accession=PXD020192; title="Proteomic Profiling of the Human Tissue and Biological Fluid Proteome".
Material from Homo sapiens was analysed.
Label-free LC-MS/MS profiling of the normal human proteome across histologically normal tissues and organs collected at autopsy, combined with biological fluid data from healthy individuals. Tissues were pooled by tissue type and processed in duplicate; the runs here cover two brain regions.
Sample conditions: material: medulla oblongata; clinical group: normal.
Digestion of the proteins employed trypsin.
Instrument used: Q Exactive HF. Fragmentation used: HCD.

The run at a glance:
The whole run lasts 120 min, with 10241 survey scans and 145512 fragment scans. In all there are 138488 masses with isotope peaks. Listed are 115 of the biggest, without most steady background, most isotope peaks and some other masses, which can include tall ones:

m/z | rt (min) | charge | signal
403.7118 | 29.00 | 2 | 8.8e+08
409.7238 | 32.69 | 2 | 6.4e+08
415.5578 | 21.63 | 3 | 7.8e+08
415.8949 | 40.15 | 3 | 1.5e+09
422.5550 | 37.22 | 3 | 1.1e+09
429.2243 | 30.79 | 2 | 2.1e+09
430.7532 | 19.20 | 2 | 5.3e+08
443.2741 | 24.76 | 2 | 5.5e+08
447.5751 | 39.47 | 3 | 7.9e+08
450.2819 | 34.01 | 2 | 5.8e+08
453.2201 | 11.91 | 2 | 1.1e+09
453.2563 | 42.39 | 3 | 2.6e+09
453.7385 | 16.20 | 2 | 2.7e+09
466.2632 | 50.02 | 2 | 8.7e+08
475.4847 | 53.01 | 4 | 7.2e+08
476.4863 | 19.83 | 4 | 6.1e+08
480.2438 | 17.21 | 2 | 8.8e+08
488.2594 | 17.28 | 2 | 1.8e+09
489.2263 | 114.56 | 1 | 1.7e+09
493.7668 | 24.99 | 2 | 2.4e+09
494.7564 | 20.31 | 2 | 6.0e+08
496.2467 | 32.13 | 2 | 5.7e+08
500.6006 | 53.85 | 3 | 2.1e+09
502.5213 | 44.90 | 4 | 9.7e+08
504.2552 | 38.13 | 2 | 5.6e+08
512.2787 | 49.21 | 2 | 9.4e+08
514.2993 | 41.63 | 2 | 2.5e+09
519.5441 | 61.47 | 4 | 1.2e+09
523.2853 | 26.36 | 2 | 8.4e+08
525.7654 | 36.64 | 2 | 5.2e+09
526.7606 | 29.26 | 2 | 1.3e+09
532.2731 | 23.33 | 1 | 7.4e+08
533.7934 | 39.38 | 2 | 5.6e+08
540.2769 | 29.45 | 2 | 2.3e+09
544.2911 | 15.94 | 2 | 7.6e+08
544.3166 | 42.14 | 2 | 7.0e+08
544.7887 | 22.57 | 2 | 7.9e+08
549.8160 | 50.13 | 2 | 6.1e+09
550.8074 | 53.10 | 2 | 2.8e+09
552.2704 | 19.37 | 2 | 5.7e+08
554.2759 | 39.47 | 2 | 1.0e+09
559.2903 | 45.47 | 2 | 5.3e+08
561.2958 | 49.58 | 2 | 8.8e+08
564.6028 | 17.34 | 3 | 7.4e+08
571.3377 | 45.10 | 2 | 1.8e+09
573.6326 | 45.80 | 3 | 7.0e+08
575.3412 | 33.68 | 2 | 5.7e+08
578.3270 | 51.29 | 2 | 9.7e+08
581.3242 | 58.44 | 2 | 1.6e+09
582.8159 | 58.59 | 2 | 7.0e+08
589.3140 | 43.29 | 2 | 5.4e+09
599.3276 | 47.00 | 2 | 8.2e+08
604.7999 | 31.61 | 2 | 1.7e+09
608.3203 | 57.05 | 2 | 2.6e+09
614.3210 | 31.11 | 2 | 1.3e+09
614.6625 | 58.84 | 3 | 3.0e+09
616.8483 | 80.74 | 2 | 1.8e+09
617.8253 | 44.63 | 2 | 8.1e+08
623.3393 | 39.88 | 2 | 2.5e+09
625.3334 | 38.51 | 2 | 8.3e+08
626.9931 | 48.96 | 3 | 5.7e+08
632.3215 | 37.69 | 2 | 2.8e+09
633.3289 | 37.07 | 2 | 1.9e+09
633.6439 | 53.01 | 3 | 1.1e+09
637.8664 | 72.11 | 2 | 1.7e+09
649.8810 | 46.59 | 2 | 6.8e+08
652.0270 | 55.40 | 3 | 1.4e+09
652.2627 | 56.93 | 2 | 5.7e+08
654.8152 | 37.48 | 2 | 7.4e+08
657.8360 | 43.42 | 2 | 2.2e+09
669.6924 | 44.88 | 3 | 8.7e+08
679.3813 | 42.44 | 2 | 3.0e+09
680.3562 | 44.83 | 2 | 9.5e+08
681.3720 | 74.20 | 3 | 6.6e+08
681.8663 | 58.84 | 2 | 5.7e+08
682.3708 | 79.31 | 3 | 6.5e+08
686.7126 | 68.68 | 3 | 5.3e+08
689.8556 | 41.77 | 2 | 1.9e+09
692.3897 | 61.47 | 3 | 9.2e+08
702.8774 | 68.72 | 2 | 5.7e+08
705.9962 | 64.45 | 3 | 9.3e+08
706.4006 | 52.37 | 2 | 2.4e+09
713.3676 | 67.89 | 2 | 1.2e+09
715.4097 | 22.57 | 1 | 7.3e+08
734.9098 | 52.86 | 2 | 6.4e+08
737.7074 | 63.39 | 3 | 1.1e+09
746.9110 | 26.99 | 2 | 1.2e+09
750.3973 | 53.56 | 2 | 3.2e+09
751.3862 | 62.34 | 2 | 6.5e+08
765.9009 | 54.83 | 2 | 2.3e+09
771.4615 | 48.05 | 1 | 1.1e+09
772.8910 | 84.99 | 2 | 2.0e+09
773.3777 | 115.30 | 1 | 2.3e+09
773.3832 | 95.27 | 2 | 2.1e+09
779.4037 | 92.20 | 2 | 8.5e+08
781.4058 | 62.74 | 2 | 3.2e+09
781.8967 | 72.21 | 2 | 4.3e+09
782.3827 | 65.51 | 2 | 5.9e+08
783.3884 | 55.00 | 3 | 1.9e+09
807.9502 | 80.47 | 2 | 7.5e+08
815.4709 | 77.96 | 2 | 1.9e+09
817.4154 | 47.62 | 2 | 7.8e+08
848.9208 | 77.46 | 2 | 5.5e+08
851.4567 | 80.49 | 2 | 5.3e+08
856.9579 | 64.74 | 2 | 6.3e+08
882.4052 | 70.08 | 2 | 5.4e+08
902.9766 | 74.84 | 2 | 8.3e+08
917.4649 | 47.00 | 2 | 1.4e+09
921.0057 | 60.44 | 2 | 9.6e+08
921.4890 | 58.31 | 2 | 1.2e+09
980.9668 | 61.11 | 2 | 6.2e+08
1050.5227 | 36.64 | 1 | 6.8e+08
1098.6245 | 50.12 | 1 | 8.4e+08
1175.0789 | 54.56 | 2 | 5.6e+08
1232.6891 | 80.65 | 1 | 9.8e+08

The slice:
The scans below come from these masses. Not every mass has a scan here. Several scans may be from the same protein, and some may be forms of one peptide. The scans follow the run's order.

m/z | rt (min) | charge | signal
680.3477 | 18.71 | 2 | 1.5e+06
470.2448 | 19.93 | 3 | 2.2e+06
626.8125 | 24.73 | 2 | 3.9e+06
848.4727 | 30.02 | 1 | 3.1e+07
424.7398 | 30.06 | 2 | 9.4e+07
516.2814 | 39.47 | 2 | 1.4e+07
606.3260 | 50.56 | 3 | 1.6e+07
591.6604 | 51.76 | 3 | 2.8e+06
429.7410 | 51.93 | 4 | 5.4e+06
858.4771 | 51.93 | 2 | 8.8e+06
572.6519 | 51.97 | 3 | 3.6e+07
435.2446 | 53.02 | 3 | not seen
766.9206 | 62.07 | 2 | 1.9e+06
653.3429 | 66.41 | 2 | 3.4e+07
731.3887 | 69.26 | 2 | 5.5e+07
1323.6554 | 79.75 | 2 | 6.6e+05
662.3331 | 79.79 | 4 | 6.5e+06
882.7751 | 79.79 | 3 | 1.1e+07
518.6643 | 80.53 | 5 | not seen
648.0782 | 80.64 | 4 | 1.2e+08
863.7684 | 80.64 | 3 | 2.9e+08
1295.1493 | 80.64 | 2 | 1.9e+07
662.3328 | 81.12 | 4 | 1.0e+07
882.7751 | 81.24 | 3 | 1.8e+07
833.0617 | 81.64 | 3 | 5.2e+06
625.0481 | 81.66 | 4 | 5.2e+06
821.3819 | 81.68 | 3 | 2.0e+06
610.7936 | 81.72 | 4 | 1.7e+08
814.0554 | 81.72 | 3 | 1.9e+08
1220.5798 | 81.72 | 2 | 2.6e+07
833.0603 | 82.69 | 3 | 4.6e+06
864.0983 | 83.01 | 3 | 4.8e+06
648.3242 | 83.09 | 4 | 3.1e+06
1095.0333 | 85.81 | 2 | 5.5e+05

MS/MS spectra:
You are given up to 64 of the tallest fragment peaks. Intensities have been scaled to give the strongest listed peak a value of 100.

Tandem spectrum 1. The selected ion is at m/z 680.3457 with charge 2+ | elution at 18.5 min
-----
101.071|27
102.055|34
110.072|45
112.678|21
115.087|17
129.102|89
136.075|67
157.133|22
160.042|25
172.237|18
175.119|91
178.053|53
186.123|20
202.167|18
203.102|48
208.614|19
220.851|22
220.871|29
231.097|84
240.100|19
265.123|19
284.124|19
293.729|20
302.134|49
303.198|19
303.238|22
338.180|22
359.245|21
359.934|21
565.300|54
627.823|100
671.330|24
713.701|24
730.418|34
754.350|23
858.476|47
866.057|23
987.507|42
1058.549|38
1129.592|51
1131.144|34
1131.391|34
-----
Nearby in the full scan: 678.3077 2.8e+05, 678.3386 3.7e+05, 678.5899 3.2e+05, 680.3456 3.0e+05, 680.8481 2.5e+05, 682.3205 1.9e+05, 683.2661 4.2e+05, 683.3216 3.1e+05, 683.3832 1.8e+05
Candidates: {"TEAAEQNKEAIR": 0.99}
Fragment assignments:
m/z 101.071: imm Q
m/z 102.055: imm E
m/z 175.119: y1
m/z 203.102: a2
m/z 231.097: b2
m/z 284.124: b3-18
m/z 302.134: b3
m/z 565.300: y10^2
m/z 730.418: y6
m/z 858.476: y7
m/z 987.507: y8
m/z 1058.549: y9
m/z 1129.592: y10

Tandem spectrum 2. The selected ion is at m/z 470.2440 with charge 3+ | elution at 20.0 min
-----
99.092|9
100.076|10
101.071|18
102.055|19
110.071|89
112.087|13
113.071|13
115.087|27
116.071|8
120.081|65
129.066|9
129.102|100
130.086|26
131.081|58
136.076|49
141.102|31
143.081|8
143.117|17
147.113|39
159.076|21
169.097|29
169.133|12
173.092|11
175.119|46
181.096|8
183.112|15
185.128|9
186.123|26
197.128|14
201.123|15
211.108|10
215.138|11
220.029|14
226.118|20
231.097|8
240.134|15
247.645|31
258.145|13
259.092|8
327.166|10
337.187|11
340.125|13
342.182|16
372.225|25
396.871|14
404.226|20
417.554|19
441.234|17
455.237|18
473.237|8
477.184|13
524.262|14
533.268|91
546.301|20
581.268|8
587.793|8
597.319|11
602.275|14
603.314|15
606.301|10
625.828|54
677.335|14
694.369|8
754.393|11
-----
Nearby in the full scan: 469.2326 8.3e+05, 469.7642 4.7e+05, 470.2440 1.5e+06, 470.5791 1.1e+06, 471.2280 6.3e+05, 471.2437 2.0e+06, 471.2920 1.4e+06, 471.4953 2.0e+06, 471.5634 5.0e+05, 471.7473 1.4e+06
Candidates: {"SAK[Carbamidomethyl]EEIAEYRR": 0.85}
Fragment assignments:
m/z 102.055: imm E
m/z 112.087: imm R-17
m/z 131.081: a2
m/z 136.076: imm Y
m/z 159.076: b2
m/z 175.119: y1
m/z 247.645: y3^2
m/z 327.166: b3-17
m/z 404.226: y6^2
m/z 417.554: y9^3
m/z 441.234: y10^3
m/z 473.237: b4
m/z 524.262: y8-18^2
m/z 533.268: y8^2
m/z 602.275: b5
m/z 606.301: y4-17
m/z 625.828: y9^2
m/z 677.335: y5-17
m/z 694.369: y5

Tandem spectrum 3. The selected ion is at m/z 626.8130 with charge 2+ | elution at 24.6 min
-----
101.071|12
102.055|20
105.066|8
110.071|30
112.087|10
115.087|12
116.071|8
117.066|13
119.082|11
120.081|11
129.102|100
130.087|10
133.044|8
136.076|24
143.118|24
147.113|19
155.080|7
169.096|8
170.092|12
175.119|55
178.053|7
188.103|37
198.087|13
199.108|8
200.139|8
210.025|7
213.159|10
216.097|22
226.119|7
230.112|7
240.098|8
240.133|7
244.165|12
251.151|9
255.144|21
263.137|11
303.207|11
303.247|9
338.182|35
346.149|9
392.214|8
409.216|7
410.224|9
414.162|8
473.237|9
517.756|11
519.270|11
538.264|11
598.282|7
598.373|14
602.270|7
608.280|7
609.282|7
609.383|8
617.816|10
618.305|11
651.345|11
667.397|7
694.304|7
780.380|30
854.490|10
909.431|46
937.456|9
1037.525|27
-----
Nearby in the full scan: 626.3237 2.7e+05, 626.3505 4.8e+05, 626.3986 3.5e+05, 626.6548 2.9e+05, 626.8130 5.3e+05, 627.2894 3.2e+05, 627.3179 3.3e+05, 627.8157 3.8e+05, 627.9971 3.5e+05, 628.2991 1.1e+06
Relative to scan 2, the neutral mass is about 156.10 Da lighter. The peaks in common include scan 2's b4, b5 and y1. Shifted by that mass: scan 2's y5 to 538.264 (y4 here).
Candidates: {"[Carbamidomethyl]-SAKEEIAEYR": 0.70}
Fragment assignments:
m/z 102.055: imm E
m/z 112.087: imm R-17
m/z 117.066: a1
m/z 136.076: imm Y
m/z 175.119: y1
m/z 188.103: a2
m/z 198.087: b2-18
m/z 216.097: b2
m/z 338.182: y2
m/z 473.237: b4
m/z 519.270: y8^2
m/z 538.264: y4
m/z 602.270: b5
m/z 618.305: p-17^2
m/z 651.345: y5
m/z 780.380: y6
m/z 909.431: y7
m/z 1037.525: y8

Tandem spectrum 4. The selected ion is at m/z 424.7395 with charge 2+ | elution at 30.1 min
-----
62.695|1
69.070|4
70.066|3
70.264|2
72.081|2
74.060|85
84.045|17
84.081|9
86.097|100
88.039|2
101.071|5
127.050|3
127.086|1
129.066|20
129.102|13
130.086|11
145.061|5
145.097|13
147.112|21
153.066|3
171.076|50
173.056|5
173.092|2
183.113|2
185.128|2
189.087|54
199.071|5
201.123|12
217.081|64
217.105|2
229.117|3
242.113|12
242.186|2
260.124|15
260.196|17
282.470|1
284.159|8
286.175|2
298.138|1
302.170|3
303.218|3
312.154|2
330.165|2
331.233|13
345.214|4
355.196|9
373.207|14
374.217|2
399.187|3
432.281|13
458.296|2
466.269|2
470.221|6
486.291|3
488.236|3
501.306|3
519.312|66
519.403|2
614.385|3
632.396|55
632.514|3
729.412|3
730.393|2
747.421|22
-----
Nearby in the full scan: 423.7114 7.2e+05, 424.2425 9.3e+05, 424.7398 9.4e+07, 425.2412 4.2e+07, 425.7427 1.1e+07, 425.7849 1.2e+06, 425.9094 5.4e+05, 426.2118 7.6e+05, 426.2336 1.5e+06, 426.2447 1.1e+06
Candidates: {"TDISTALK": 0.99}
Fragment assignments:
m/z 74.060: a1
m/z 84.081: imm K-17
m/z 86.097: imm L/I
m/z 88.039: imm D
m/z 129.102: y1-18
m/z 130.086: y1-17
m/z 145.097: internal-TA-28
m/z 147.112: y1
m/z 173.092: internal-TA
m/z 183.113: internal-IS-18
m/z 185.128: internal-AL
m/z 189.087: a2
m/z 199.071: b2-18
m/z 201.123: internal-IS
m/z 217.081: b2
m/z 229.117: internal-DI
m/z 242.113: internal-STA-18
m/z 242.186: y2-18
m/z 260.124: internal-STA
m/z 260.196: y2
m/z 286.175: internal-TAL
m/z 302.170: a3
m/z 312.154: b3-18
m/z 330.165: b3
m/z 331.233: y3
m/z 373.207: internal-ISTA
m/z 374.217: y7^2
m/z 399.187: b4-18
m/z 432.281: y4
m/z 501.306: y5-18
m/z 519.312: y5
m/z 614.385: y6-18
m/z 632.396: y6
m/z 729.412: y7-18
m/z 730.393: y7-17
m/z 747.421: y7

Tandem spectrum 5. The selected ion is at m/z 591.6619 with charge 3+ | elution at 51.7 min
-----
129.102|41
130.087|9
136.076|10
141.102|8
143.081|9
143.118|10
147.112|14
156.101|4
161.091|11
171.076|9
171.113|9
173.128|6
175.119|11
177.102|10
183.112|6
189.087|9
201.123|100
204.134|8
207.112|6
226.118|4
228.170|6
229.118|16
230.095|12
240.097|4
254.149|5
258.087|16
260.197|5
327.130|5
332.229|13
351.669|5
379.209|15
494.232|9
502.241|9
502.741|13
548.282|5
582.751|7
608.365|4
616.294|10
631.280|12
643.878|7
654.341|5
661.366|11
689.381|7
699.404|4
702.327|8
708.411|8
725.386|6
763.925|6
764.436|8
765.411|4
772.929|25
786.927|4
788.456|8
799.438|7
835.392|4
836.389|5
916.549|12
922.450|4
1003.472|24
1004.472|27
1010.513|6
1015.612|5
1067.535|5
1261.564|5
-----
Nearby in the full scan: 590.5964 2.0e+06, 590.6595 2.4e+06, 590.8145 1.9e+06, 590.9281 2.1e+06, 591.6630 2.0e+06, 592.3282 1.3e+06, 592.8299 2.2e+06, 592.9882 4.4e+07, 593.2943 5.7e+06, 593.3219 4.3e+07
Candidates: {"DIEEASLVKVELDK[Carbamidomethyl]K": 0.75}
Fragment assignments:
m/z 129.102: y1-18
m/z 130.087: y1-17
m/z 147.112: y1
m/z 201.123: a2
m/z 229.118: b2
m/z 332.229: y2
m/z 608.365: y10^2
m/z 643.878: y11^2
m/z 689.381: y5
m/z 699.404: y12-18^2
m/z 708.411: y12^2
m/z 763.925: y13-18^2
m/z 772.929: y13^2
m/z 788.456: y6
m/z 916.549: y7
m/z 1015.612: y8

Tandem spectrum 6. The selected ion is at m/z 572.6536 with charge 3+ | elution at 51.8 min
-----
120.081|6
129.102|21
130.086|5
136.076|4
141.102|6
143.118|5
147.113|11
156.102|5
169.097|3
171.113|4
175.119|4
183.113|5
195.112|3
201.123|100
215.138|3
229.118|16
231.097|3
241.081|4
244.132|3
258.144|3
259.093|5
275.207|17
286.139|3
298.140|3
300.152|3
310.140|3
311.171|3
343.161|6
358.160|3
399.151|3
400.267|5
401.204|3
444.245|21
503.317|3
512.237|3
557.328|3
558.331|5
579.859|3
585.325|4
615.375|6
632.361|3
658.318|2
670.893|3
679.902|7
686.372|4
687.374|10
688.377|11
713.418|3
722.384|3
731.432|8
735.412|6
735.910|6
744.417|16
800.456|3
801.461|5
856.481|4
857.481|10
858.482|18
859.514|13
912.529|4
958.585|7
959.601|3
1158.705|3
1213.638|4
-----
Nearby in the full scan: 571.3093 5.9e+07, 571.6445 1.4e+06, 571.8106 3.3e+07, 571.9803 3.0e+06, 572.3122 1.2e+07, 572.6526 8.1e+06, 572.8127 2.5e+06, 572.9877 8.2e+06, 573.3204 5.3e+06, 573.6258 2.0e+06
Candidates: {"DIEEASLVKVELDKK": 0.99}
Fragment assignments:
m/z 129.102: y1-18
m/z 130.086: y1-17
m/z 147.113: y1
m/z 201.123: a2
m/z 229.118: b2
m/z 231.097: internal-EE-28
m/z 241.081: internal-EE-18
m/z 259.093: internal-EE
m/z 275.207: y2
m/z 358.160: b3
m/z 401.204: internal-EASL
m/z 503.317: y4
m/z 579.859: y10^2
m/z 615.375: y11^2
m/z 632.361: y5
m/z 670.893: y12-18^2
m/z 679.902: y12^2
m/z 713.418: y6-18
m/z 731.432: y6
m/z 735.412: y13-18^2
m/z 735.910: y13-17^2
m/z 744.417: y13^2
m/z 859.514: y7
m/z 958.585: y8
m/z 1158.705: y10
m/z 1213.638: b11

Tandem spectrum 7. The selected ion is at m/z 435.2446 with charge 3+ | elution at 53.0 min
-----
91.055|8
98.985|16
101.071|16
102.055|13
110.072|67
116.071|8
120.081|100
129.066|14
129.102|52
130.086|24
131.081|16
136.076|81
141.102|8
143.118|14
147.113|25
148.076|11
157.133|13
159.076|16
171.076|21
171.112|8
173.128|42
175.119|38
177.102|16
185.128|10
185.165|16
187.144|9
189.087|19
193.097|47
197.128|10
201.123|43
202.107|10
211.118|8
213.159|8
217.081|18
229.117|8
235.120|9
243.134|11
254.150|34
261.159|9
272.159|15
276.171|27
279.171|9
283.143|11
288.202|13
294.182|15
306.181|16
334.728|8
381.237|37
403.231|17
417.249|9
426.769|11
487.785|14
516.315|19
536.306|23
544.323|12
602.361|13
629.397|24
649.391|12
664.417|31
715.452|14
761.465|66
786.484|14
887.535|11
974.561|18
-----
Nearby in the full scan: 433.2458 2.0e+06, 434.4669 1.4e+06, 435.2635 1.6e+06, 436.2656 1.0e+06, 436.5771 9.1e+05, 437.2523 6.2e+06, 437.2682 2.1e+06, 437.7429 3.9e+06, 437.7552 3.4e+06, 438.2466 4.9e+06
Candidates: {"TDISTALK[Carbamidomethyl]EIR": 0.40}
Fragment assignments:
m/z 102.055: imm E
m/z 175.119: y1
m/z 189.087: a2
m/z 217.081: b2
m/z 288.202: y2
m/z 417.249: y3
m/z 487.785: y8^2
m/z 544.323: y9^2
m/z 602.361: y4
m/z 715.452: y5
m/z 786.484: y6
m/z 887.535: y7
m/z 974.561: y8

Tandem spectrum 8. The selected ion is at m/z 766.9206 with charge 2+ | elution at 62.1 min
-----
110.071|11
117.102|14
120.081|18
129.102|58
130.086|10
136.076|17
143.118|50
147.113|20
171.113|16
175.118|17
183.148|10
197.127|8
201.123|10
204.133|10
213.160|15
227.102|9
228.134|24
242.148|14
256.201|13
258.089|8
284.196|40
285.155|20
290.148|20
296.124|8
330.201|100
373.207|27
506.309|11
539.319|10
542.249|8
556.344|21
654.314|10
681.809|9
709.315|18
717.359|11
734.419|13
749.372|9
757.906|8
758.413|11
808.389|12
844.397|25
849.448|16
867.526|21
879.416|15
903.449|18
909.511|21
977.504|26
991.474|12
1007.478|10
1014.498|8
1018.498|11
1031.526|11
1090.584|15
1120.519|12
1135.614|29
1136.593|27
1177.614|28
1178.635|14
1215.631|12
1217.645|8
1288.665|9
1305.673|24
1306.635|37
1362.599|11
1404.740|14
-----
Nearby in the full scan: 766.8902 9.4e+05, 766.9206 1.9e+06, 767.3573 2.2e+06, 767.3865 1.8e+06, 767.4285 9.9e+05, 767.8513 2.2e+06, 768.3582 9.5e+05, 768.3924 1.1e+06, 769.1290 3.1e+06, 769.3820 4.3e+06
Candidates: {"KVQSLQDEVAFLR": 0.90}
Fragment assignments:
m/z 120.081: imm F
m/z 175.118: y1
m/z 506.309: y4
m/z 539.319: b5-17
m/z 556.344: b5
m/z 734.419: y6
m/z 758.413: p-17^2
m/z 849.448: y7
m/z 977.504: y8
m/z 1090.584: y9
m/z 1177.614: y10
m/z 1288.665: y11-17
m/z 1305.673: y11
m/z 1404.740: y12

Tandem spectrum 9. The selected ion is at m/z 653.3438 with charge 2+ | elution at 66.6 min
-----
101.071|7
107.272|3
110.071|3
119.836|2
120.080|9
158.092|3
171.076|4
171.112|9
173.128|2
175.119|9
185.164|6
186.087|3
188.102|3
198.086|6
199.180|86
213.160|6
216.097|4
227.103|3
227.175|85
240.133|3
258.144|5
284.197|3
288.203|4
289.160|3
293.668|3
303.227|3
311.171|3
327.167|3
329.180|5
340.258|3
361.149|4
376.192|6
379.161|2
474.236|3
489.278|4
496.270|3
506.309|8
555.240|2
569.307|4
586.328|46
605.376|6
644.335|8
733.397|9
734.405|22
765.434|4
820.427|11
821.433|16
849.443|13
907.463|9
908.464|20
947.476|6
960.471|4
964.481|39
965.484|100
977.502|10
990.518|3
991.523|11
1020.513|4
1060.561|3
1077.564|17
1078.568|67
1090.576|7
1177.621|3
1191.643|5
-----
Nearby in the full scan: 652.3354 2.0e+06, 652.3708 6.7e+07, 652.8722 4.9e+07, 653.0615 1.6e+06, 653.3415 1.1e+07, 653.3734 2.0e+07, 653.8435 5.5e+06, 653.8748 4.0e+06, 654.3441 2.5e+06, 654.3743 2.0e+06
Relative to scan 8, the neutral mass is about 227.15 Da lighter. Recurring here: that scan's y1, y4, y7, y8, y9 and y10.
Candidates: {"QSLQDEVAFLR": 0.99}
Fragment assignments:
m/z 101.071: a1
m/z 120.080: imm F
m/z 158.092: y1-17
m/z 175.119: y1
m/z 188.102: a2
m/z 198.086: b2-18
m/z 216.097: b2
m/z 288.203: y2
m/z 311.171: b3-18
m/z 329.180: b3
m/z 489.278: y4-17
m/z 506.309: y4
m/z 555.240: b5-17
m/z 605.376: y5
m/z 644.335: p-18^2
m/z 849.443: y7
m/z 960.471: y8-17
m/z 977.502: y8
m/z 1090.576: y9
m/z 1177.621: y10

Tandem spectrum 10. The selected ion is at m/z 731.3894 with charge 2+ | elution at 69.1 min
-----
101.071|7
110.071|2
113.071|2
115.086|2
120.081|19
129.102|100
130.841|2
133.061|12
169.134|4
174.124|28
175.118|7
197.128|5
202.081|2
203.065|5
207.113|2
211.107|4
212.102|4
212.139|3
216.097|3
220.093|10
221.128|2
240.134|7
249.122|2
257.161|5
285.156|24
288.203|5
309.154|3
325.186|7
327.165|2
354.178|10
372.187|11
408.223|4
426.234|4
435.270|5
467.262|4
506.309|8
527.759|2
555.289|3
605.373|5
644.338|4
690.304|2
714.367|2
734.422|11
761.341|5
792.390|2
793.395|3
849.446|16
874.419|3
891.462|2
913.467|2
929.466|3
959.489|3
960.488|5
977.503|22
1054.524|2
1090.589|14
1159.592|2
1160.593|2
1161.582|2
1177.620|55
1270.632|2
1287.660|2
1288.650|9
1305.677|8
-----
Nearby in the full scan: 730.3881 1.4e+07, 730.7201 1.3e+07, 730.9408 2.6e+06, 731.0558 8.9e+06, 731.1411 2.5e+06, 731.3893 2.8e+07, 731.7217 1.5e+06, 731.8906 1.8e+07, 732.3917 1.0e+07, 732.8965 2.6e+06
Relative to scan 8, the neutral mass is about 71.06 Da lighter. The peaks in common include scan 8's y1, y4, y6, y7, y8, y9, y10 and y11.
Candidates: {"[Carbamidomethyl]-VQSLQDEVAFLR": 0.80}
Fragment assignments:
m/z 101.071: imm Q
m/z 120.081: imm F
m/z 129.102: a1
m/z 175.118: y1
m/z 216.097: internal-QS
m/z 257.161: a2
m/z 285.156: b2
m/z 288.203: y2
m/z 354.178: b3-18
m/z 372.187: b3
m/z 435.270: y3
m/z 467.262: b4-18
m/z 506.309: y4
m/z 605.373: y5
m/z 644.338: y11-18^2
m/z 734.422: y6
m/z 849.446: y7
m/z 959.489: y8-18
m/z 977.503: y8
m/z 1090.589: y9
m/z 1160.593: y10-17
m/z 1177.620: y10
m/z 1270.632: b11-17
m/z 1287.660: b11
m/z 1288.650: y11-17
m/z 1305.677: y11

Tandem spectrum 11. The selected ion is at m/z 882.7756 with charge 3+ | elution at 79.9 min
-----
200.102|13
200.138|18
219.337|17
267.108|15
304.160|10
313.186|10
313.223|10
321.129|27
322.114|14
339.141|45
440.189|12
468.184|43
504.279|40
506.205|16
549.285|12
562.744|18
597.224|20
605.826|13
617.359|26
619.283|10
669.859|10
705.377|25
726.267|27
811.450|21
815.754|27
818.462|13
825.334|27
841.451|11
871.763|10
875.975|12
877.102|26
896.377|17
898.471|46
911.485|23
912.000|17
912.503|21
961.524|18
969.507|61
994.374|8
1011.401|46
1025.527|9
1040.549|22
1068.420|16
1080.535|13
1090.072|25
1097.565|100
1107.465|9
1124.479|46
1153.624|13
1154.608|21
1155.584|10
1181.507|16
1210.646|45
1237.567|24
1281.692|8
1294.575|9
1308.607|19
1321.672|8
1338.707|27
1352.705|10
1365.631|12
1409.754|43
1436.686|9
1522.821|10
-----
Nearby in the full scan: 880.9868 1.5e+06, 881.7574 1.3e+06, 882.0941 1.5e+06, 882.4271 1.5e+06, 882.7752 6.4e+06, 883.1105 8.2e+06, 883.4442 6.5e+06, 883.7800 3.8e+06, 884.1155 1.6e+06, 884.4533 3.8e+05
Candidates: {"SNHEEEVADLLAQIQASH[Carbamidomethyl]ITVER": 0.90}
Fragment assignments:
m/z 200.102: internal-AQ
m/z 267.108: internal-HE
m/z 304.160: y2
m/z 313.186: internal-LAQ
m/z 321.129: b3-18
m/z 322.114: b3-17
m/z 339.141: b3
m/z 440.189: a4
m/z 468.184: b4
m/z 504.279: y4
m/z 506.205: b9^2
m/z 549.285: y9^2
m/z 562.744: b10^2
m/z 597.224: b5
m/z 605.826: y10^2
m/z 617.359: y5
m/z 619.283: b11^2
m/z 669.859: y11^2
m/z 705.377: y12^2
m/z 726.267: b6
m/z 811.450: y6
m/z 815.754: y21^3
m/z 818.462: y14^2
m/z 825.334: b7
m/z 875.975: y15^2
m/z 877.102: p-17^3
m/z 896.377: b8
m/z 898.471: y7
m/z 911.485: y16^2
m/z 969.507: y8
m/z 994.374: b9-17
m/z 1011.401: b9
m/z 1080.535: y9-17
m/z 1090.072: y19^2
m/z 1097.565: y9
m/z 1107.465: b10-17
m/z 1124.479: b10
m/z 1154.608: y20^2
m/z 1210.646: y10
m/z 1237.567: b11
m/z 1308.607: b12
m/z 1321.672: y11-17
m/z 1338.707: y11
m/z 1409.754: y12
m/z 1436.686: b13
m/z 1522.821: y13

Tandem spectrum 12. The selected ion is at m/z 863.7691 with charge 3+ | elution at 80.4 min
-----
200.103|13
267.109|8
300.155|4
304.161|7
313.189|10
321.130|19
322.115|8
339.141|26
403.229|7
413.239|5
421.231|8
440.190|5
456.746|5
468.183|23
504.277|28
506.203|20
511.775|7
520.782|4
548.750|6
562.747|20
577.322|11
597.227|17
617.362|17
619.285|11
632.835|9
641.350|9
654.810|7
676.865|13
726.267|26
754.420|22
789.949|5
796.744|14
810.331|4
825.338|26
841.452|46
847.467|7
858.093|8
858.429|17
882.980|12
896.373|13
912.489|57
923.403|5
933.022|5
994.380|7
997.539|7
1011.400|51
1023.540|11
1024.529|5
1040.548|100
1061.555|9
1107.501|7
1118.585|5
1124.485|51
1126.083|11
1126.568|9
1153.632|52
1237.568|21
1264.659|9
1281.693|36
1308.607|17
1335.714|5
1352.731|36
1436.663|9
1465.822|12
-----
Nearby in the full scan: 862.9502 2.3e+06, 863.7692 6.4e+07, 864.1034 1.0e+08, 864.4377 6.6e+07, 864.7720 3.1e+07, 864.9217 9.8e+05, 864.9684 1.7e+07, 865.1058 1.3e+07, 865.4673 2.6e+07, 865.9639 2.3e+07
Relative to scan 11, the neutral mass is about 57.02 Da lighter. The peaks in common include that scan's b10^2, b11, b11^2, b12, b13, y2, y4 and y5. Moved by the same mass, divided by the ion's charge: scan 11's y6 to 754.420, y7 to 841.452, y8 to 912.489, y9 to 1040.548, y9^2 to 520.782.
Candidates: {"SNHEEEVADLLAQIQASHITVER": 0.99}
Fragment assignments:
m/z 200.103: internal-AQ
m/z 267.109: internal-HE
m/z 300.155: internal-EVA
m/z 304.161: y2
m/z 313.189: internal-LAQ
m/z 321.130: b3-18
m/z 322.115: b3-17
m/z 339.141: b3
m/z 403.229: y3
m/z 413.239: internal-ADLL
m/z 421.231: y7^2
m/z 440.190: a4
m/z 456.746: y8^2
m/z 468.183: b4
m/z 504.277: y4
m/z 506.203: b9^2
m/z 511.775: y9-18^2
m/z 520.782: y9^2
m/z 562.747: b10^2
m/z 577.322: y10^2
m/z 597.227: b5
m/z 617.362: y5
m/z 619.285: b11^2
m/z 632.835: y11-17^2
m/z 641.350: y11^2
m/z 654.810: b12^2
m/z 676.865: y12^2
m/z 726.267: b6
m/z 754.420: y6
m/z 789.949: y14^2
m/z 796.744: y21^3
m/z 825.338: b7
m/z 841.452: y7
m/z 847.467: y15^2
m/z 858.093: p-17^3
m/z 858.429: p-17^3+i
m/z 882.980: y16^2
m/z 896.373: b8
m/z 912.489: y8
m/z 994.380: b9-17
m/z 1011.400: b9
m/z 1040.548: y9
m/z 1061.555: y19^2
m/z 1124.485: b10
m/z 1126.083: y20^2
m/z 1153.632: y10
m/z 1237.568: b11
m/z 1264.659: y11-17
m/z 1281.693: y11
m/z 1308.607: b12
m/z 1352.731: y12
m/z 1436.663: b13
m/z 1465.822: y13

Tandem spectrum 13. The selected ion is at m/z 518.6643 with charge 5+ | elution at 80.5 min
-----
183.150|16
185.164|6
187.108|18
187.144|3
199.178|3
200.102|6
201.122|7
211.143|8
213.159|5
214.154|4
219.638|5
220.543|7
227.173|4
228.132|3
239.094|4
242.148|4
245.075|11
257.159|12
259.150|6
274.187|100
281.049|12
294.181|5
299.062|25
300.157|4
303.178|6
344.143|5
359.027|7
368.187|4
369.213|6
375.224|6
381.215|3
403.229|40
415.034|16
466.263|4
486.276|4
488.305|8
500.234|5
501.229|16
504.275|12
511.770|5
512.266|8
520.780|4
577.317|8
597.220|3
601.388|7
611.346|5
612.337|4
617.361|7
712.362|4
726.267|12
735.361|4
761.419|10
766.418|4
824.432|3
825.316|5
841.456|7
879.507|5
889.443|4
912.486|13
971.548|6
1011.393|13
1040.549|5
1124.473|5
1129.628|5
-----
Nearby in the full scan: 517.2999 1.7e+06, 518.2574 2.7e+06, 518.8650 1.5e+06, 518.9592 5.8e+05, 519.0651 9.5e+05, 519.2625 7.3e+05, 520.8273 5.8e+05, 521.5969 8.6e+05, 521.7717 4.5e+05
The same neutral mass as scan 12, at another charge and at about the same time. The peaks in common include that scan's y3, y4, y5, y7, y8, y9, y9^2 and y10^2.
Candidates: {"SNHEEEVADLLAQIQASHITVER": 0.99}
Fragment assignments:
m/z 403.229: y3
m/z 486.276: y4-18
m/z 504.275: y4
m/z 511.770: y9-18^2
m/z 512.266: y9-17^2
m/z 520.780: y9^2
m/z 577.317: y10^2
m/z 597.220: b5
m/z 617.361: y5
m/z 726.267: b6
m/z 824.432: y7-17
m/z 841.456: y7
m/z 912.486: y8
m/z 1011.393: b9
m/z 1040.549: y9
m/z 1124.473: b10

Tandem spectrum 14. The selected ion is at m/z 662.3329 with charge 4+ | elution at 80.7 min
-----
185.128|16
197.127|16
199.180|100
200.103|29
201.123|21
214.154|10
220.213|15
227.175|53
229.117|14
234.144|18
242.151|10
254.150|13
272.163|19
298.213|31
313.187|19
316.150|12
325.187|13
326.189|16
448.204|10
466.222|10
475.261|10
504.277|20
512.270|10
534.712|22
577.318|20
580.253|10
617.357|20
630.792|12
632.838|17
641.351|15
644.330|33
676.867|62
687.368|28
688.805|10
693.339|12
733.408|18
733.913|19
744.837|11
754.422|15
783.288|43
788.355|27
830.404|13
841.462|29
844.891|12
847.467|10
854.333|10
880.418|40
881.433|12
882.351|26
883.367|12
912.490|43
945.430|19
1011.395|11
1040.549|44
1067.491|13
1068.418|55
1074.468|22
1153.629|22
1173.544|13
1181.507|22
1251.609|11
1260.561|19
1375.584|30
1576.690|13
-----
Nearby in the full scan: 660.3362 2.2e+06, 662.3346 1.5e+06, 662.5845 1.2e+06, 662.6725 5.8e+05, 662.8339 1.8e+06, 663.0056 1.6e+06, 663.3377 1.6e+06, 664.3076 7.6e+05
Candidates: {"SNH[Carbamidomethyl]EEEVADLLAQIQASHITVER": 0.50, "[Carbamidomethyl]-SNHEEEVADLLAQIQASHITVER": 0.10, "SNHEEE[Carbamidomethyl]VADLLAQIQASHITVER": 0.05, "SNHE[Carbamidomethyl]EEVADLLAQIQASHITVER": 0.05}
Too few site-determining ions to place the modification firmly.
Fragment assignments for the leading candidate:
m/z 298.213: internal-LLA
m/z 313.187: internal-LAQ
m/z 504.277: y4
m/z 512.270: y9-17^2
m/z 534.712: b9^2
m/z 577.318: y10^2
m/z 617.357: y5
m/z 632.838: y11-17^2
m/z 641.351: y11^2
m/z 676.867: y12^2
m/z 733.408: y13^2
m/z 733.913: y13^2+i
m/z 754.422: y6
m/z 783.288: b6
m/z 841.462: y7
m/z 847.467: y15^2
m/z 882.351: b7
m/z 912.490: y8
m/z 1040.549: y9
m/z 1068.418: b9
m/z 1153.629: y10
m/z 1181.507: b10

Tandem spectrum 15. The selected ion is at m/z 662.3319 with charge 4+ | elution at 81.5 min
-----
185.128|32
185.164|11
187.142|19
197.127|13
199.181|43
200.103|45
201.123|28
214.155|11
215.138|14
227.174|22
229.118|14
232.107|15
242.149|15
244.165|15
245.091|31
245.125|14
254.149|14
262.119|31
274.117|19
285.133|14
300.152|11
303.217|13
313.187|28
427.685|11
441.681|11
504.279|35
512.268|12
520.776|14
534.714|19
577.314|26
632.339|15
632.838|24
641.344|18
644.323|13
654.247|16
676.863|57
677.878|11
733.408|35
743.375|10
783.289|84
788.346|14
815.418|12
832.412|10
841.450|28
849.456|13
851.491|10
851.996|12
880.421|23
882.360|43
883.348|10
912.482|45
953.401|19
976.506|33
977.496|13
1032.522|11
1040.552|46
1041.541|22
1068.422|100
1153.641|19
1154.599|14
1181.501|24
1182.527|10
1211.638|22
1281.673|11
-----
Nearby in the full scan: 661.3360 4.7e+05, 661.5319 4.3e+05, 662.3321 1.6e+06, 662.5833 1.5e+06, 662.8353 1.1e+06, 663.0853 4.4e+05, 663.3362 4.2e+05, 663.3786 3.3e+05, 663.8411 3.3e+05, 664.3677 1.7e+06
Candidates: {"SNH[Carbamidomethyl]EEEVADLLAQIQASHITVER": 0.50, "SNHE[Carbamidomethyl]EEVADLLAQIQASHITVER": 0.10, "SNHEE[Carbamidomethyl]EVADLLAQIQASHITVER": 0.10, "[Carbamidomethyl]-SNHEEEVADLLAQIQASHITVER": 0.05}
Too few site-determining ions to place the modification firmly.
Fragment assignments for the leading candidate:
m/z 185.128: internal-LA
m/z 187.142: internal-IT-28
m/z 197.127: internal-IT-18
m/z 199.181: internal-LL-28
m/z 200.103: internal-AQ
m/z 201.123: internal-TV
m/z 214.155: internal-QI-28
m/z 215.138: internal-IT
m/z 227.174: internal-LL
m/z 229.118: internal-EV
m/z 242.149: internal-QI
m/z 313.187: internal-LAQ
m/z 441.681: b7^2
m/z 504.279: y4
m/z 512.268: y9-17^2
m/z 520.776: y9^2
m/z 534.714: b9^2
m/z 577.314: y10^2
m/z 632.339: y11-18^2
m/z 632.838: y11-17^2
m/z 641.344: y11^2
m/z 654.247: b5
m/z 676.863: y12^2
m/z 733.408: y13^2
m/z 783.289: b6
m/z 841.450: y7
m/z 882.360: b7
m/z 912.482: y8
m/z 953.401: b8
m/z 1040.552: y9
m/z 1068.422: b9
m/z 1153.641: y10
m/z 1181.501: b10
m/z 1281.673: y11

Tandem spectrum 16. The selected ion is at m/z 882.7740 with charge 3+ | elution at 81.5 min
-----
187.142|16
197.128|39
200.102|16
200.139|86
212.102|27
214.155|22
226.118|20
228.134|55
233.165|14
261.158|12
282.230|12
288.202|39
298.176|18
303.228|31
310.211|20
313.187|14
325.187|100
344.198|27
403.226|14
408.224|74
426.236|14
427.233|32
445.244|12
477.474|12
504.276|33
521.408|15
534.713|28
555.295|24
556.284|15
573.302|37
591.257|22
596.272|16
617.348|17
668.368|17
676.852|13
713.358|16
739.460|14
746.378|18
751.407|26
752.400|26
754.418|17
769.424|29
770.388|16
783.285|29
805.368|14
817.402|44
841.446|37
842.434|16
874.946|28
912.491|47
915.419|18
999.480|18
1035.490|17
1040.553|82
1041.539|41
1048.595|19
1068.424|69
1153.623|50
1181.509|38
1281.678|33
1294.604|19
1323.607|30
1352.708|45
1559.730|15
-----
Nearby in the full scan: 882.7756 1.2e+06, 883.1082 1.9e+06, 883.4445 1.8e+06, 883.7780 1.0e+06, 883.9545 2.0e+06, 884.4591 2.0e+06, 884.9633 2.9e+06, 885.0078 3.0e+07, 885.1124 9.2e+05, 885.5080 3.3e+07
Candidates: {"SNH[Carbamidomethyl]EEEVADLLAQIQASHITVER": 0.45, "SNHE[Carbamidomethyl]EEVADLLAQIQASHITVER": 0.05, "SNHEE[Carbamidomethyl]EVADLLAQIQASHITVER": 0.05, "SNHEEE[Carbamidomethyl]VADLLAQIQASHITVER": 0.05}
Too few site-determining ions to place the modification firmly.
Fragment assignments for the leading candidate:
m/z 313.187: internal-LAQ
m/z 403.226: y3
m/z 504.276: y4
m/z 534.713: b9^2
m/z 591.257: b10^2
m/z 754.418: y6
m/z 783.285: b6
m/z 841.446: y7
m/z 912.491: y8
m/z 1040.553: y9
m/z 1068.424: b9
m/z 1153.623: y10
m/z 1181.509: b10
m/z 1281.678: y11
m/z 1294.604: b11
m/z 1352.708: y12

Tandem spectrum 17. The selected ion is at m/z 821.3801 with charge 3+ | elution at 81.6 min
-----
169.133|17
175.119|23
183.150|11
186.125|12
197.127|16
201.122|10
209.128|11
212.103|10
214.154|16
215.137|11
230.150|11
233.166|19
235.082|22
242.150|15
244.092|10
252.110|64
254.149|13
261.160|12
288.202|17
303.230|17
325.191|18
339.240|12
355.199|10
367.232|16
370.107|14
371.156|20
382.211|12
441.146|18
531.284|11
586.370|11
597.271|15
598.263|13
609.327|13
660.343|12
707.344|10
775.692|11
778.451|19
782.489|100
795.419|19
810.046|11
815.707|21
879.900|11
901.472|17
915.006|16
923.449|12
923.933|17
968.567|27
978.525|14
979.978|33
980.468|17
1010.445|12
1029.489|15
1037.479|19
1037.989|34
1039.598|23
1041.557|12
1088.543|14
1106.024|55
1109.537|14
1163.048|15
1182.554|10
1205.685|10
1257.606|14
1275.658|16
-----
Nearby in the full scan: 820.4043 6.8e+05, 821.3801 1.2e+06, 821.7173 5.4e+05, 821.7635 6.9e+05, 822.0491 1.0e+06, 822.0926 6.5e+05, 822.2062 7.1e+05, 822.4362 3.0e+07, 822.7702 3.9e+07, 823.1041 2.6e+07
Candidates: {"HNHDLSSYQDTIQQLENELR + a sodium ion in place of a proton (+21.982 Da) (site open)": 0.90}
Fragment assignments:
m/z 175.119: y1
m/z 209.128: y3^2
m/z 235.082: b2-17
m/z 244.092: b4-17^2
m/z 252.110: b2
m/z 288.202: y2
m/z 371.156: b3-18
m/z 531.284: y4
m/z 660.343: y5
m/z 815.707: p-17^3
m/z 879.900: y14^2
m/z 901.472: y7
m/z 923.449: y15^2
m/z 979.978: y16^2
m/z 1037.479: y17^2
m/z 1037.989: y17^2+i
m/z 1106.024: y18^2
m/z 1163.048: y19^2

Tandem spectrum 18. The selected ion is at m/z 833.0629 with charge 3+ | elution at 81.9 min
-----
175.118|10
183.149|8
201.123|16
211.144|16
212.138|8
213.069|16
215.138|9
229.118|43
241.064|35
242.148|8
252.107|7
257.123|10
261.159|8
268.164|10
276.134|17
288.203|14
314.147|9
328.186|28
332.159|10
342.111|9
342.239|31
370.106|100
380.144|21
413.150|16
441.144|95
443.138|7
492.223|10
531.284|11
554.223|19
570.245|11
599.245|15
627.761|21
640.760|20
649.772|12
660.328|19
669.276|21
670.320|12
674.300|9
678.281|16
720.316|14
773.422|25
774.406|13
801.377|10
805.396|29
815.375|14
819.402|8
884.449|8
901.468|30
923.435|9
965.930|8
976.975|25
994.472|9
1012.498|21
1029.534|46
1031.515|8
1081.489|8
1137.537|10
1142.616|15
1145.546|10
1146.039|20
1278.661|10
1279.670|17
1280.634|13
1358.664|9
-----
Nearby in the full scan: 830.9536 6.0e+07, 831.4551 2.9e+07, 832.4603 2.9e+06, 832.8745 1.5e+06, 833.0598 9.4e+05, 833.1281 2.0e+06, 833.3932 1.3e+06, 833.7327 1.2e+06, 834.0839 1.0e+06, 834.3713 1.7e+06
Compared with scan 17, this peptide measures about 35.05 Da heavier. Shared peaks include scan 17's b2, y1, y2, y4, y5 and y7.
Candidates: {"HNH[Carbamidomethyl]DLSSYQDTIQQLENELR": 0.55, "HNHD[Carbamidomethyl]LSSYQDTIQQLENELR": 0.05, "H[Carbamidomethyl]NHDLSSYQDTIQQLENELR": 0.05}
Too few site-determining ions to place the modification firmly.
Fragment assignments for the leading candidate:
m/z 175.118: y1
m/z 252.107: b2
m/z 288.203: y2
m/z 531.284: y4
m/z 570.245: b9^2
m/z 627.761: b10^2
m/z 660.328: y5
m/z 669.276: b11-18^2
m/z 674.300: b5
m/z 678.281: b11^2
m/z 773.422: y6
m/z 884.449: y7-17
m/z 901.468: y7
m/z 1012.498: y8-17
m/z 1029.534: y8
m/z 1142.616: y9
m/z 1358.664: y11

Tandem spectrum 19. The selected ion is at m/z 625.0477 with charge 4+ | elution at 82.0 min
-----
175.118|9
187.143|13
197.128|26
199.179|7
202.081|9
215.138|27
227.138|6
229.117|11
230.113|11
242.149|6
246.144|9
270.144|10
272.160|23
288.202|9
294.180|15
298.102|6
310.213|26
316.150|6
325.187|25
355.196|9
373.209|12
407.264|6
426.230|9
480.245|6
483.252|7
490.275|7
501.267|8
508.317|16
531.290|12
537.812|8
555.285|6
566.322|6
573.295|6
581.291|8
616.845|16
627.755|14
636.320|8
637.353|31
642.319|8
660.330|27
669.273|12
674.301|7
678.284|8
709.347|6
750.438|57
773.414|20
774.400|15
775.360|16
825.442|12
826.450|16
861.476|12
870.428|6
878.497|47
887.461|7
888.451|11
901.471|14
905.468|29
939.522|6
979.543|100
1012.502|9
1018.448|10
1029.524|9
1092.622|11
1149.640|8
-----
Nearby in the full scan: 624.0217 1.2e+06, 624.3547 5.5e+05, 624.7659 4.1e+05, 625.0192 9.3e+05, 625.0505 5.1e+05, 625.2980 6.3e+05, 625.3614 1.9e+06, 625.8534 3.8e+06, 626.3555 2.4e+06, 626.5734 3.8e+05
Candidates: {"[Carbamidomethyl]-HNHDLSSYQDTIQQLENELR": 0.35, "H[Carbamidomethyl]NHDLSSYQDTIQQLENELR": 0.15, "HNH[Carbamidomethyl]DLSSYQDTIQQLENELR": 0.15}
Too few site-determining ions to place the modification firmly.
Fragment assignments for the leading candidate:
m/z 175.118: y1
m/z 288.202: y2
m/z 531.290: y4
m/z 627.755: b10^2
m/z 642.319: y5-18
m/z 660.330: y5
m/z 669.273: b11-18^2
m/z 674.301: b5
m/z 678.284: b11^2
m/z 773.414: y6
m/z 901.471: y7
m/z 1012.502: y8-17
m/z 1029.524: y8

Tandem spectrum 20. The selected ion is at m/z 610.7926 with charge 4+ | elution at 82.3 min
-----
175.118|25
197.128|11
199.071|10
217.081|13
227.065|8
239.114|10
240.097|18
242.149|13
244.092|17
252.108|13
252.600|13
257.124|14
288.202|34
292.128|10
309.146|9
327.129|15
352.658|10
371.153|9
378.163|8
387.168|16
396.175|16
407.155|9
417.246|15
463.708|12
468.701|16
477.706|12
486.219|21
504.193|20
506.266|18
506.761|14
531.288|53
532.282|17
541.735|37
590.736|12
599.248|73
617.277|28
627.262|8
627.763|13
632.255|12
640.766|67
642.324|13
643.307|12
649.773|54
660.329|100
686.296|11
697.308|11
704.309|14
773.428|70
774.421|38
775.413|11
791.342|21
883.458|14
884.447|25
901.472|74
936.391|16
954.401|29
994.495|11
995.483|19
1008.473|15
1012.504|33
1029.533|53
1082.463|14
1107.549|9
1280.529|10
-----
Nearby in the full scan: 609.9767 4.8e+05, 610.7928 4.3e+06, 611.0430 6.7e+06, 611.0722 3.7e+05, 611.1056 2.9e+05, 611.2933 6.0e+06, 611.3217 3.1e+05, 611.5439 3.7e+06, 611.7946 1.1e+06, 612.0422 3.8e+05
Relative to scan 17, the neutral mass is about 21.98 Da lighter. Recurring here: scan 17's b2, y1, y2, y4, y5 and y7.
Candidates: {"HNHDLSSYQDTIQQLENELR": 0.99}
Fragment assignments:
m/z 175.118: y1
m/z 199.071: internal-DT-18
m/z 217.081: internal-DT
m/z 242.149: internal-IQ
m/z 244.092: internal-QD
m/z 252.108: b2
m/z 252.600: b4^2
m/z 257.124: internal-QQ
m/z 288.202: y2
m/z 292.128: internal-YQ
m/z 309.146: b5^2
m/z 352.658: b6^2
m/z 371.153: b3-18
m/z 387.168: b7-18^2
m/z 396.175: b7^2
m/z 407.155: internal-YQD
m/z 417.246: y3
m/z 468.701: b8-18^2
m/z 477.706: b8^2
m/z 486.219: internal-LENE
m/z 504.193: b4
m/z 506.266: y8-18^2
m/z 506.761: y8-17^2
m/z 531.288: y4
m/z 541.735: b9^2
m/z 590.736: b10-17^2
m/z 599.248: b10^2
m/z 617.277: b5
m/z 640.766: b11-18^2
m/z 642.324: y5-18
m/z 643.307: y5-17
m/z 649.773: b11^2
m/z 660.329: y5
m/z 686.296: b6-18
m/z 697.308: b12-18^2
m/z 704.309: b6
m/z 791.342: b7
m/z 883.458: y7-18
m/z 884.447: y7-17
m/z 901.472: y7
m/z 936.391: b8-18
m/z 954.401: b8
m/z 1012.504: y8-17
m/z 1029.533: y8
m/z 1082.463: b9
m/z 1280.529: b11-18

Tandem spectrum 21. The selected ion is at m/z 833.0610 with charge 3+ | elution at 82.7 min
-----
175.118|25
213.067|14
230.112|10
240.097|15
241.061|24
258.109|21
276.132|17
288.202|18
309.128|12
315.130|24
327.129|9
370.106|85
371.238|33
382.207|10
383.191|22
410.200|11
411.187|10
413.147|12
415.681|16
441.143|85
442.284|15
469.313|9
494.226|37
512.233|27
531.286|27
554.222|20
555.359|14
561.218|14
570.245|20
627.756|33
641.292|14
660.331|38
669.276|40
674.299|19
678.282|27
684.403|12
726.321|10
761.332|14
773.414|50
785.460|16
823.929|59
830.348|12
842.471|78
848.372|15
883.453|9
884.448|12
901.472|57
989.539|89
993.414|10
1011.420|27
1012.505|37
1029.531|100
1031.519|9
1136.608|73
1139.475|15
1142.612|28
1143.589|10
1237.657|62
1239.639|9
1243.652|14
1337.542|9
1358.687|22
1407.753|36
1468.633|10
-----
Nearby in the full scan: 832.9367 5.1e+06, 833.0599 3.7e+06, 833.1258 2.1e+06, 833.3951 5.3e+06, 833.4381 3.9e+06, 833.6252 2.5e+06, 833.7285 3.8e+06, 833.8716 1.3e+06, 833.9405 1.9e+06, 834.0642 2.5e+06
Candidates: {"H[Carbamidomethyl]NHDLSSYQDTIQQLENELR": 0.30, "[Carbamidomethyl]-HNHDLSSYQDTIQQLENELR": 0.30, "HNH[Carbamidomethyl]DLSSYQDTIQQLENELR": 0.05}
Too few site-determining ions to place the modification firmly.
Fragment assignments for the leading candidate:
m/z 175.118: y1
m/z 288.202: y2
m/z 309.128: b2
m/z 415.681: b7-18^2
m/z 531.286: y4
m/z 561.218: b4
m/z 570.245: b9^2
m/z 627.756: b10^2
m/z 660.331: y5
m/z 669.276: b11-18^2
m/z 674.299: b5
m/z 678.282: b11^2
m/z 761.332: b6
m/z 773.414: y6
m/z 830.348: b7-18
m/z 883.453: y7-18
m/z 884.448: y7-17
m/z 901.472: y7
m/z 993.414: b8-18
m/z 1011.420: b8
m/z 1012.505: y8-17
m/z 1029.531: y8
m/z 1139.475: b9
m/z 1142.612: y9
m/z 1243.652: y10
m/z 1337.542: b11-18
m/z 1358.687: y11
m/z 1468.633: b12

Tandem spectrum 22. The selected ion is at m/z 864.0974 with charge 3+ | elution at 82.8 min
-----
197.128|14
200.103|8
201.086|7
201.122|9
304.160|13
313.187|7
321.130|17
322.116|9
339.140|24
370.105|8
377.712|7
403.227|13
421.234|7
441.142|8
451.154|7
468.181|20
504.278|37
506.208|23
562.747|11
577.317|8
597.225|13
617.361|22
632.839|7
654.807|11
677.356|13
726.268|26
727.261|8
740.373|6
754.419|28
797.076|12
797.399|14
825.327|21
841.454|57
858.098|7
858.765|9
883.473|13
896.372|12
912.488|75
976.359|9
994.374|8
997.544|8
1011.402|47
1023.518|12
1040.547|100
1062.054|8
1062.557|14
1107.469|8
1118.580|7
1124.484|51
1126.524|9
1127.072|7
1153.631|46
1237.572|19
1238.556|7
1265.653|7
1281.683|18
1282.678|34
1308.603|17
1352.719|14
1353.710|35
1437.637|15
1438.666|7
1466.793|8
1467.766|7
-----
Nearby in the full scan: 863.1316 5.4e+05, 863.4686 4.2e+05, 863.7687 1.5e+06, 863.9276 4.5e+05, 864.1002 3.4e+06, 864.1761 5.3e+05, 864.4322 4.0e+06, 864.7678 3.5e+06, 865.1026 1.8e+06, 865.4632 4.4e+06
Relative to scan 12, this peptide measures about 0.98 Da heavier. Recurring here: that scan's y5, y6, y7, y7^2, y8, y9, y10 and y10^2. Moved by the same mass, divided by the ion's charge: scan 12's b13 to 1437.637, y11 to 1282.678, y12 to 1353.710, y12^2 to 677.356, y13 to 1466.793.
Candidates: {"SNHEEEVADLLAQ[Deamidated]IQASHITVER": 0.99}
Fragment assignments:
m/z 200.103: internal-QA
m/z 201.086: internal-AQ[Deamidated]
m/z 201.122: internal-TV
m/z 304.160: y2
m/z 313.187: internal-IQA
m/z 321.130: b3-18
m/z 322.116: b3-17
m/z 339.140: b3
m/z 377.712: y6^2
m/z 403.227: y3
m/z 421.234: y7^2
m/z 451.154: b4-17
m/z 468.181: b4
m/z 504.278: y4
m/z 506.208: b9^2
m/z 562.747: b10^2
m/z 577.317: y10^2
m/z 597.225: b5
m/z 617.361: y5
m/z 632.839: y11-18^2
m/z 654.807: b12^2
m/z 677.356: y12^2
m/z 726.268: b6
m/z 754.419: y6
m/z 825.327: b7
m/z 841.454: y7
m/z 858.098: p-18^3
m/z 883.473: y16^2
m/z 896.372: b8
m/z 912.488: y8
m/z 994.374: b9-17
m/z 1011.402: b9
m/z 1023.518: y9-17
m/z 1040.547: y9
m/z 1062.054: y19^2
m/z 1062.557: y19^2+i
m/z 1107.469: b10-17
m/z 1124.484: b10
m/z 1153.631: y10
m/z 1237.572: b11
m/z 1265.653: y11-17
m/z 1282.678: y11
m/z 1308.603: b12
m/z 1353.710: y12
m/z 1437.637: b13
m/z 1466.793: y13

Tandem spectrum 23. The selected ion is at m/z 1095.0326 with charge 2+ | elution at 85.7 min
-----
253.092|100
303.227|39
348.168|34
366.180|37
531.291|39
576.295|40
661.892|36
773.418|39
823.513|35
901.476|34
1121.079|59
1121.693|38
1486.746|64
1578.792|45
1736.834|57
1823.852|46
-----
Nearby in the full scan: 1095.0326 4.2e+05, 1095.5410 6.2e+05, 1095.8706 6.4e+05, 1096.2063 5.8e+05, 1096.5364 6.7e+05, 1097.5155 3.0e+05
Compared with scan 20, this peptide measures about 251.09 Da lighter. Recurring here: scan 20's y4 and y7. Moved by the same mass: scan 20's b5 to 366.180 (b3 here).
Candidates: {"HDLSSYQDTIQQLENELR": 0.90}
Fragment assignments:
m/z 253.092: b2
m/z 348.168: b3-18
m/z 366.180: b3
m/z 531.291: y4
m/z 773.418: y6
m/z 901.476: y7
m/z 1486.746: y12
m/z 1736.834: y14
m/z 1823.852: y15

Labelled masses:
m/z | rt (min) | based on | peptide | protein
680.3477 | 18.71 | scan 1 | TEAAEQNKEAIR | NEFM
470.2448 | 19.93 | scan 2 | SAK[Carbamidomethyl]EEIAEYRR | NEFM
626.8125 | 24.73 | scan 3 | [Carbamidomethyl]-SAKEEIAEYR (uncertain) | NEFM, if the peptide is right
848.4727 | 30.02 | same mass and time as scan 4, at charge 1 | TDISTALK | NEFM
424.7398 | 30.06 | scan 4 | TDISTALK | NEFM
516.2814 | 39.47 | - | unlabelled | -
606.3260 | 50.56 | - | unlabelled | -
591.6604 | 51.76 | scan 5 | DIEEASLVKVELDK[Carbamidomethyl]K (uncertain) | NEFM, if the peptide is right
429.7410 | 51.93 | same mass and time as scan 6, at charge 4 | DIEEASLVKVELDKK | NEFM
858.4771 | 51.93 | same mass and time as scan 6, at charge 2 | DIEEASLVKVELDKK | NEFM
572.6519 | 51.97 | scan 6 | DIEEASLVKVELDKK | NEFM
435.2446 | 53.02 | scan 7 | TDISTALK[Carbamidomethyl]EIR (only a guess) | NEFM, if the peptide is right
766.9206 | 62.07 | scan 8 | KVQSLQDEVAFLR | NEFM
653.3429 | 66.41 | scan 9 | QSLQDEVAFLR | NEFM
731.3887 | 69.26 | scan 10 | [Carbamidomethyl]-VQSLQDEVAFLR (uncertain) | NEFM, if the peptide is right
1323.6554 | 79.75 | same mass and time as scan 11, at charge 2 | SNHEEEVADLLAQIQASH[Carbamidomethyl]ITVER | NEFM
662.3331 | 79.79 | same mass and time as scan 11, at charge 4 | SNHEEEVADLLAQIQASH[Carbamidomethyl]ITVER | NEFM
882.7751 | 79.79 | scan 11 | SNHEEEVADLLAQIQASH[Carbamidomethyl]ITVER | NEFM
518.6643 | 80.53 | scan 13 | SNHEEEVADLLAQIQASHITVER | NEFM
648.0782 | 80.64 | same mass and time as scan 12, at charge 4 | SNHEEEVADLLAQIQASHITVER | NEFM
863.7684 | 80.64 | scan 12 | SNHEEEVADLLAQIQASHITVER | NEFM
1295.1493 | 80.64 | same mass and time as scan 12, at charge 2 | SNHEEEVADLLAQIQASHITVER | NEFM
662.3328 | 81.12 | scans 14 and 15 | SNH[Carbamidomethyl]EEEVADLLAQIQASHITVER (only a guess) | NEFM, if the peptide is right
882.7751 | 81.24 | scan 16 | SNH[Carbamidomethyl]EEEVADLLAQIQASHITVER (only a guess) | NEFM, if the peptide is right
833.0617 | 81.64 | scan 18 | HNH[Carbamidomethyl]DLSSYQDTIQQLENELR (uncertain) | NEFM, if the peptide is right
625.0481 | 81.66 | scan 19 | [Carbamidomethyl]-HNHDLSSYQDTIQQLENELR (only a guess) | NEFM, if the peptide is right
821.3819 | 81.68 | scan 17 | HNHDLSSYQDTIQQLENELR + a sodium ion in place of a proton (+21.982 Da) (site open) | NEFM
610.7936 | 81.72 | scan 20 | HNHDLSSYQDTIQQLENELR | NEFM
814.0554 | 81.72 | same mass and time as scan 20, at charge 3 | HNHDLSSYQDTIQQLENELR | NEFM
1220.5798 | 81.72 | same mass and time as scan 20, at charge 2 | HNHDLSSYQDTIQQLENELR | NEFM
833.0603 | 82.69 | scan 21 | H[Carbamidomethyl]NHDLSSYQDTIQQLENELR (only a guess) | NEFM, if the peptide is right
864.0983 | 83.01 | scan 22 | SNHEEEVADLLAQ[Deamidated]IQASHITVER | NEFM
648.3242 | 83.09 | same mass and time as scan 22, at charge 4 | SNHEEEVADLLAQ[Deamidated]IQASHITVER | NEFM
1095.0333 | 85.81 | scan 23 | HDLSSYQDTIQQLENELR | NEFM

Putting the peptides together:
- Scans 1, 2, 4, 6, 8, 9, 11, 12, 13, 17, 20, 22 and 23: 9 peptides of Neurofilament medium polypeptide (NEFM, P07197). These scans cover residues 209-258, 264-271, 300-322 and 352-371 of its 916 residues. Scans 3, 5, 7, 10, 14, 15, 16, 18, 19 and 21 may belong here too.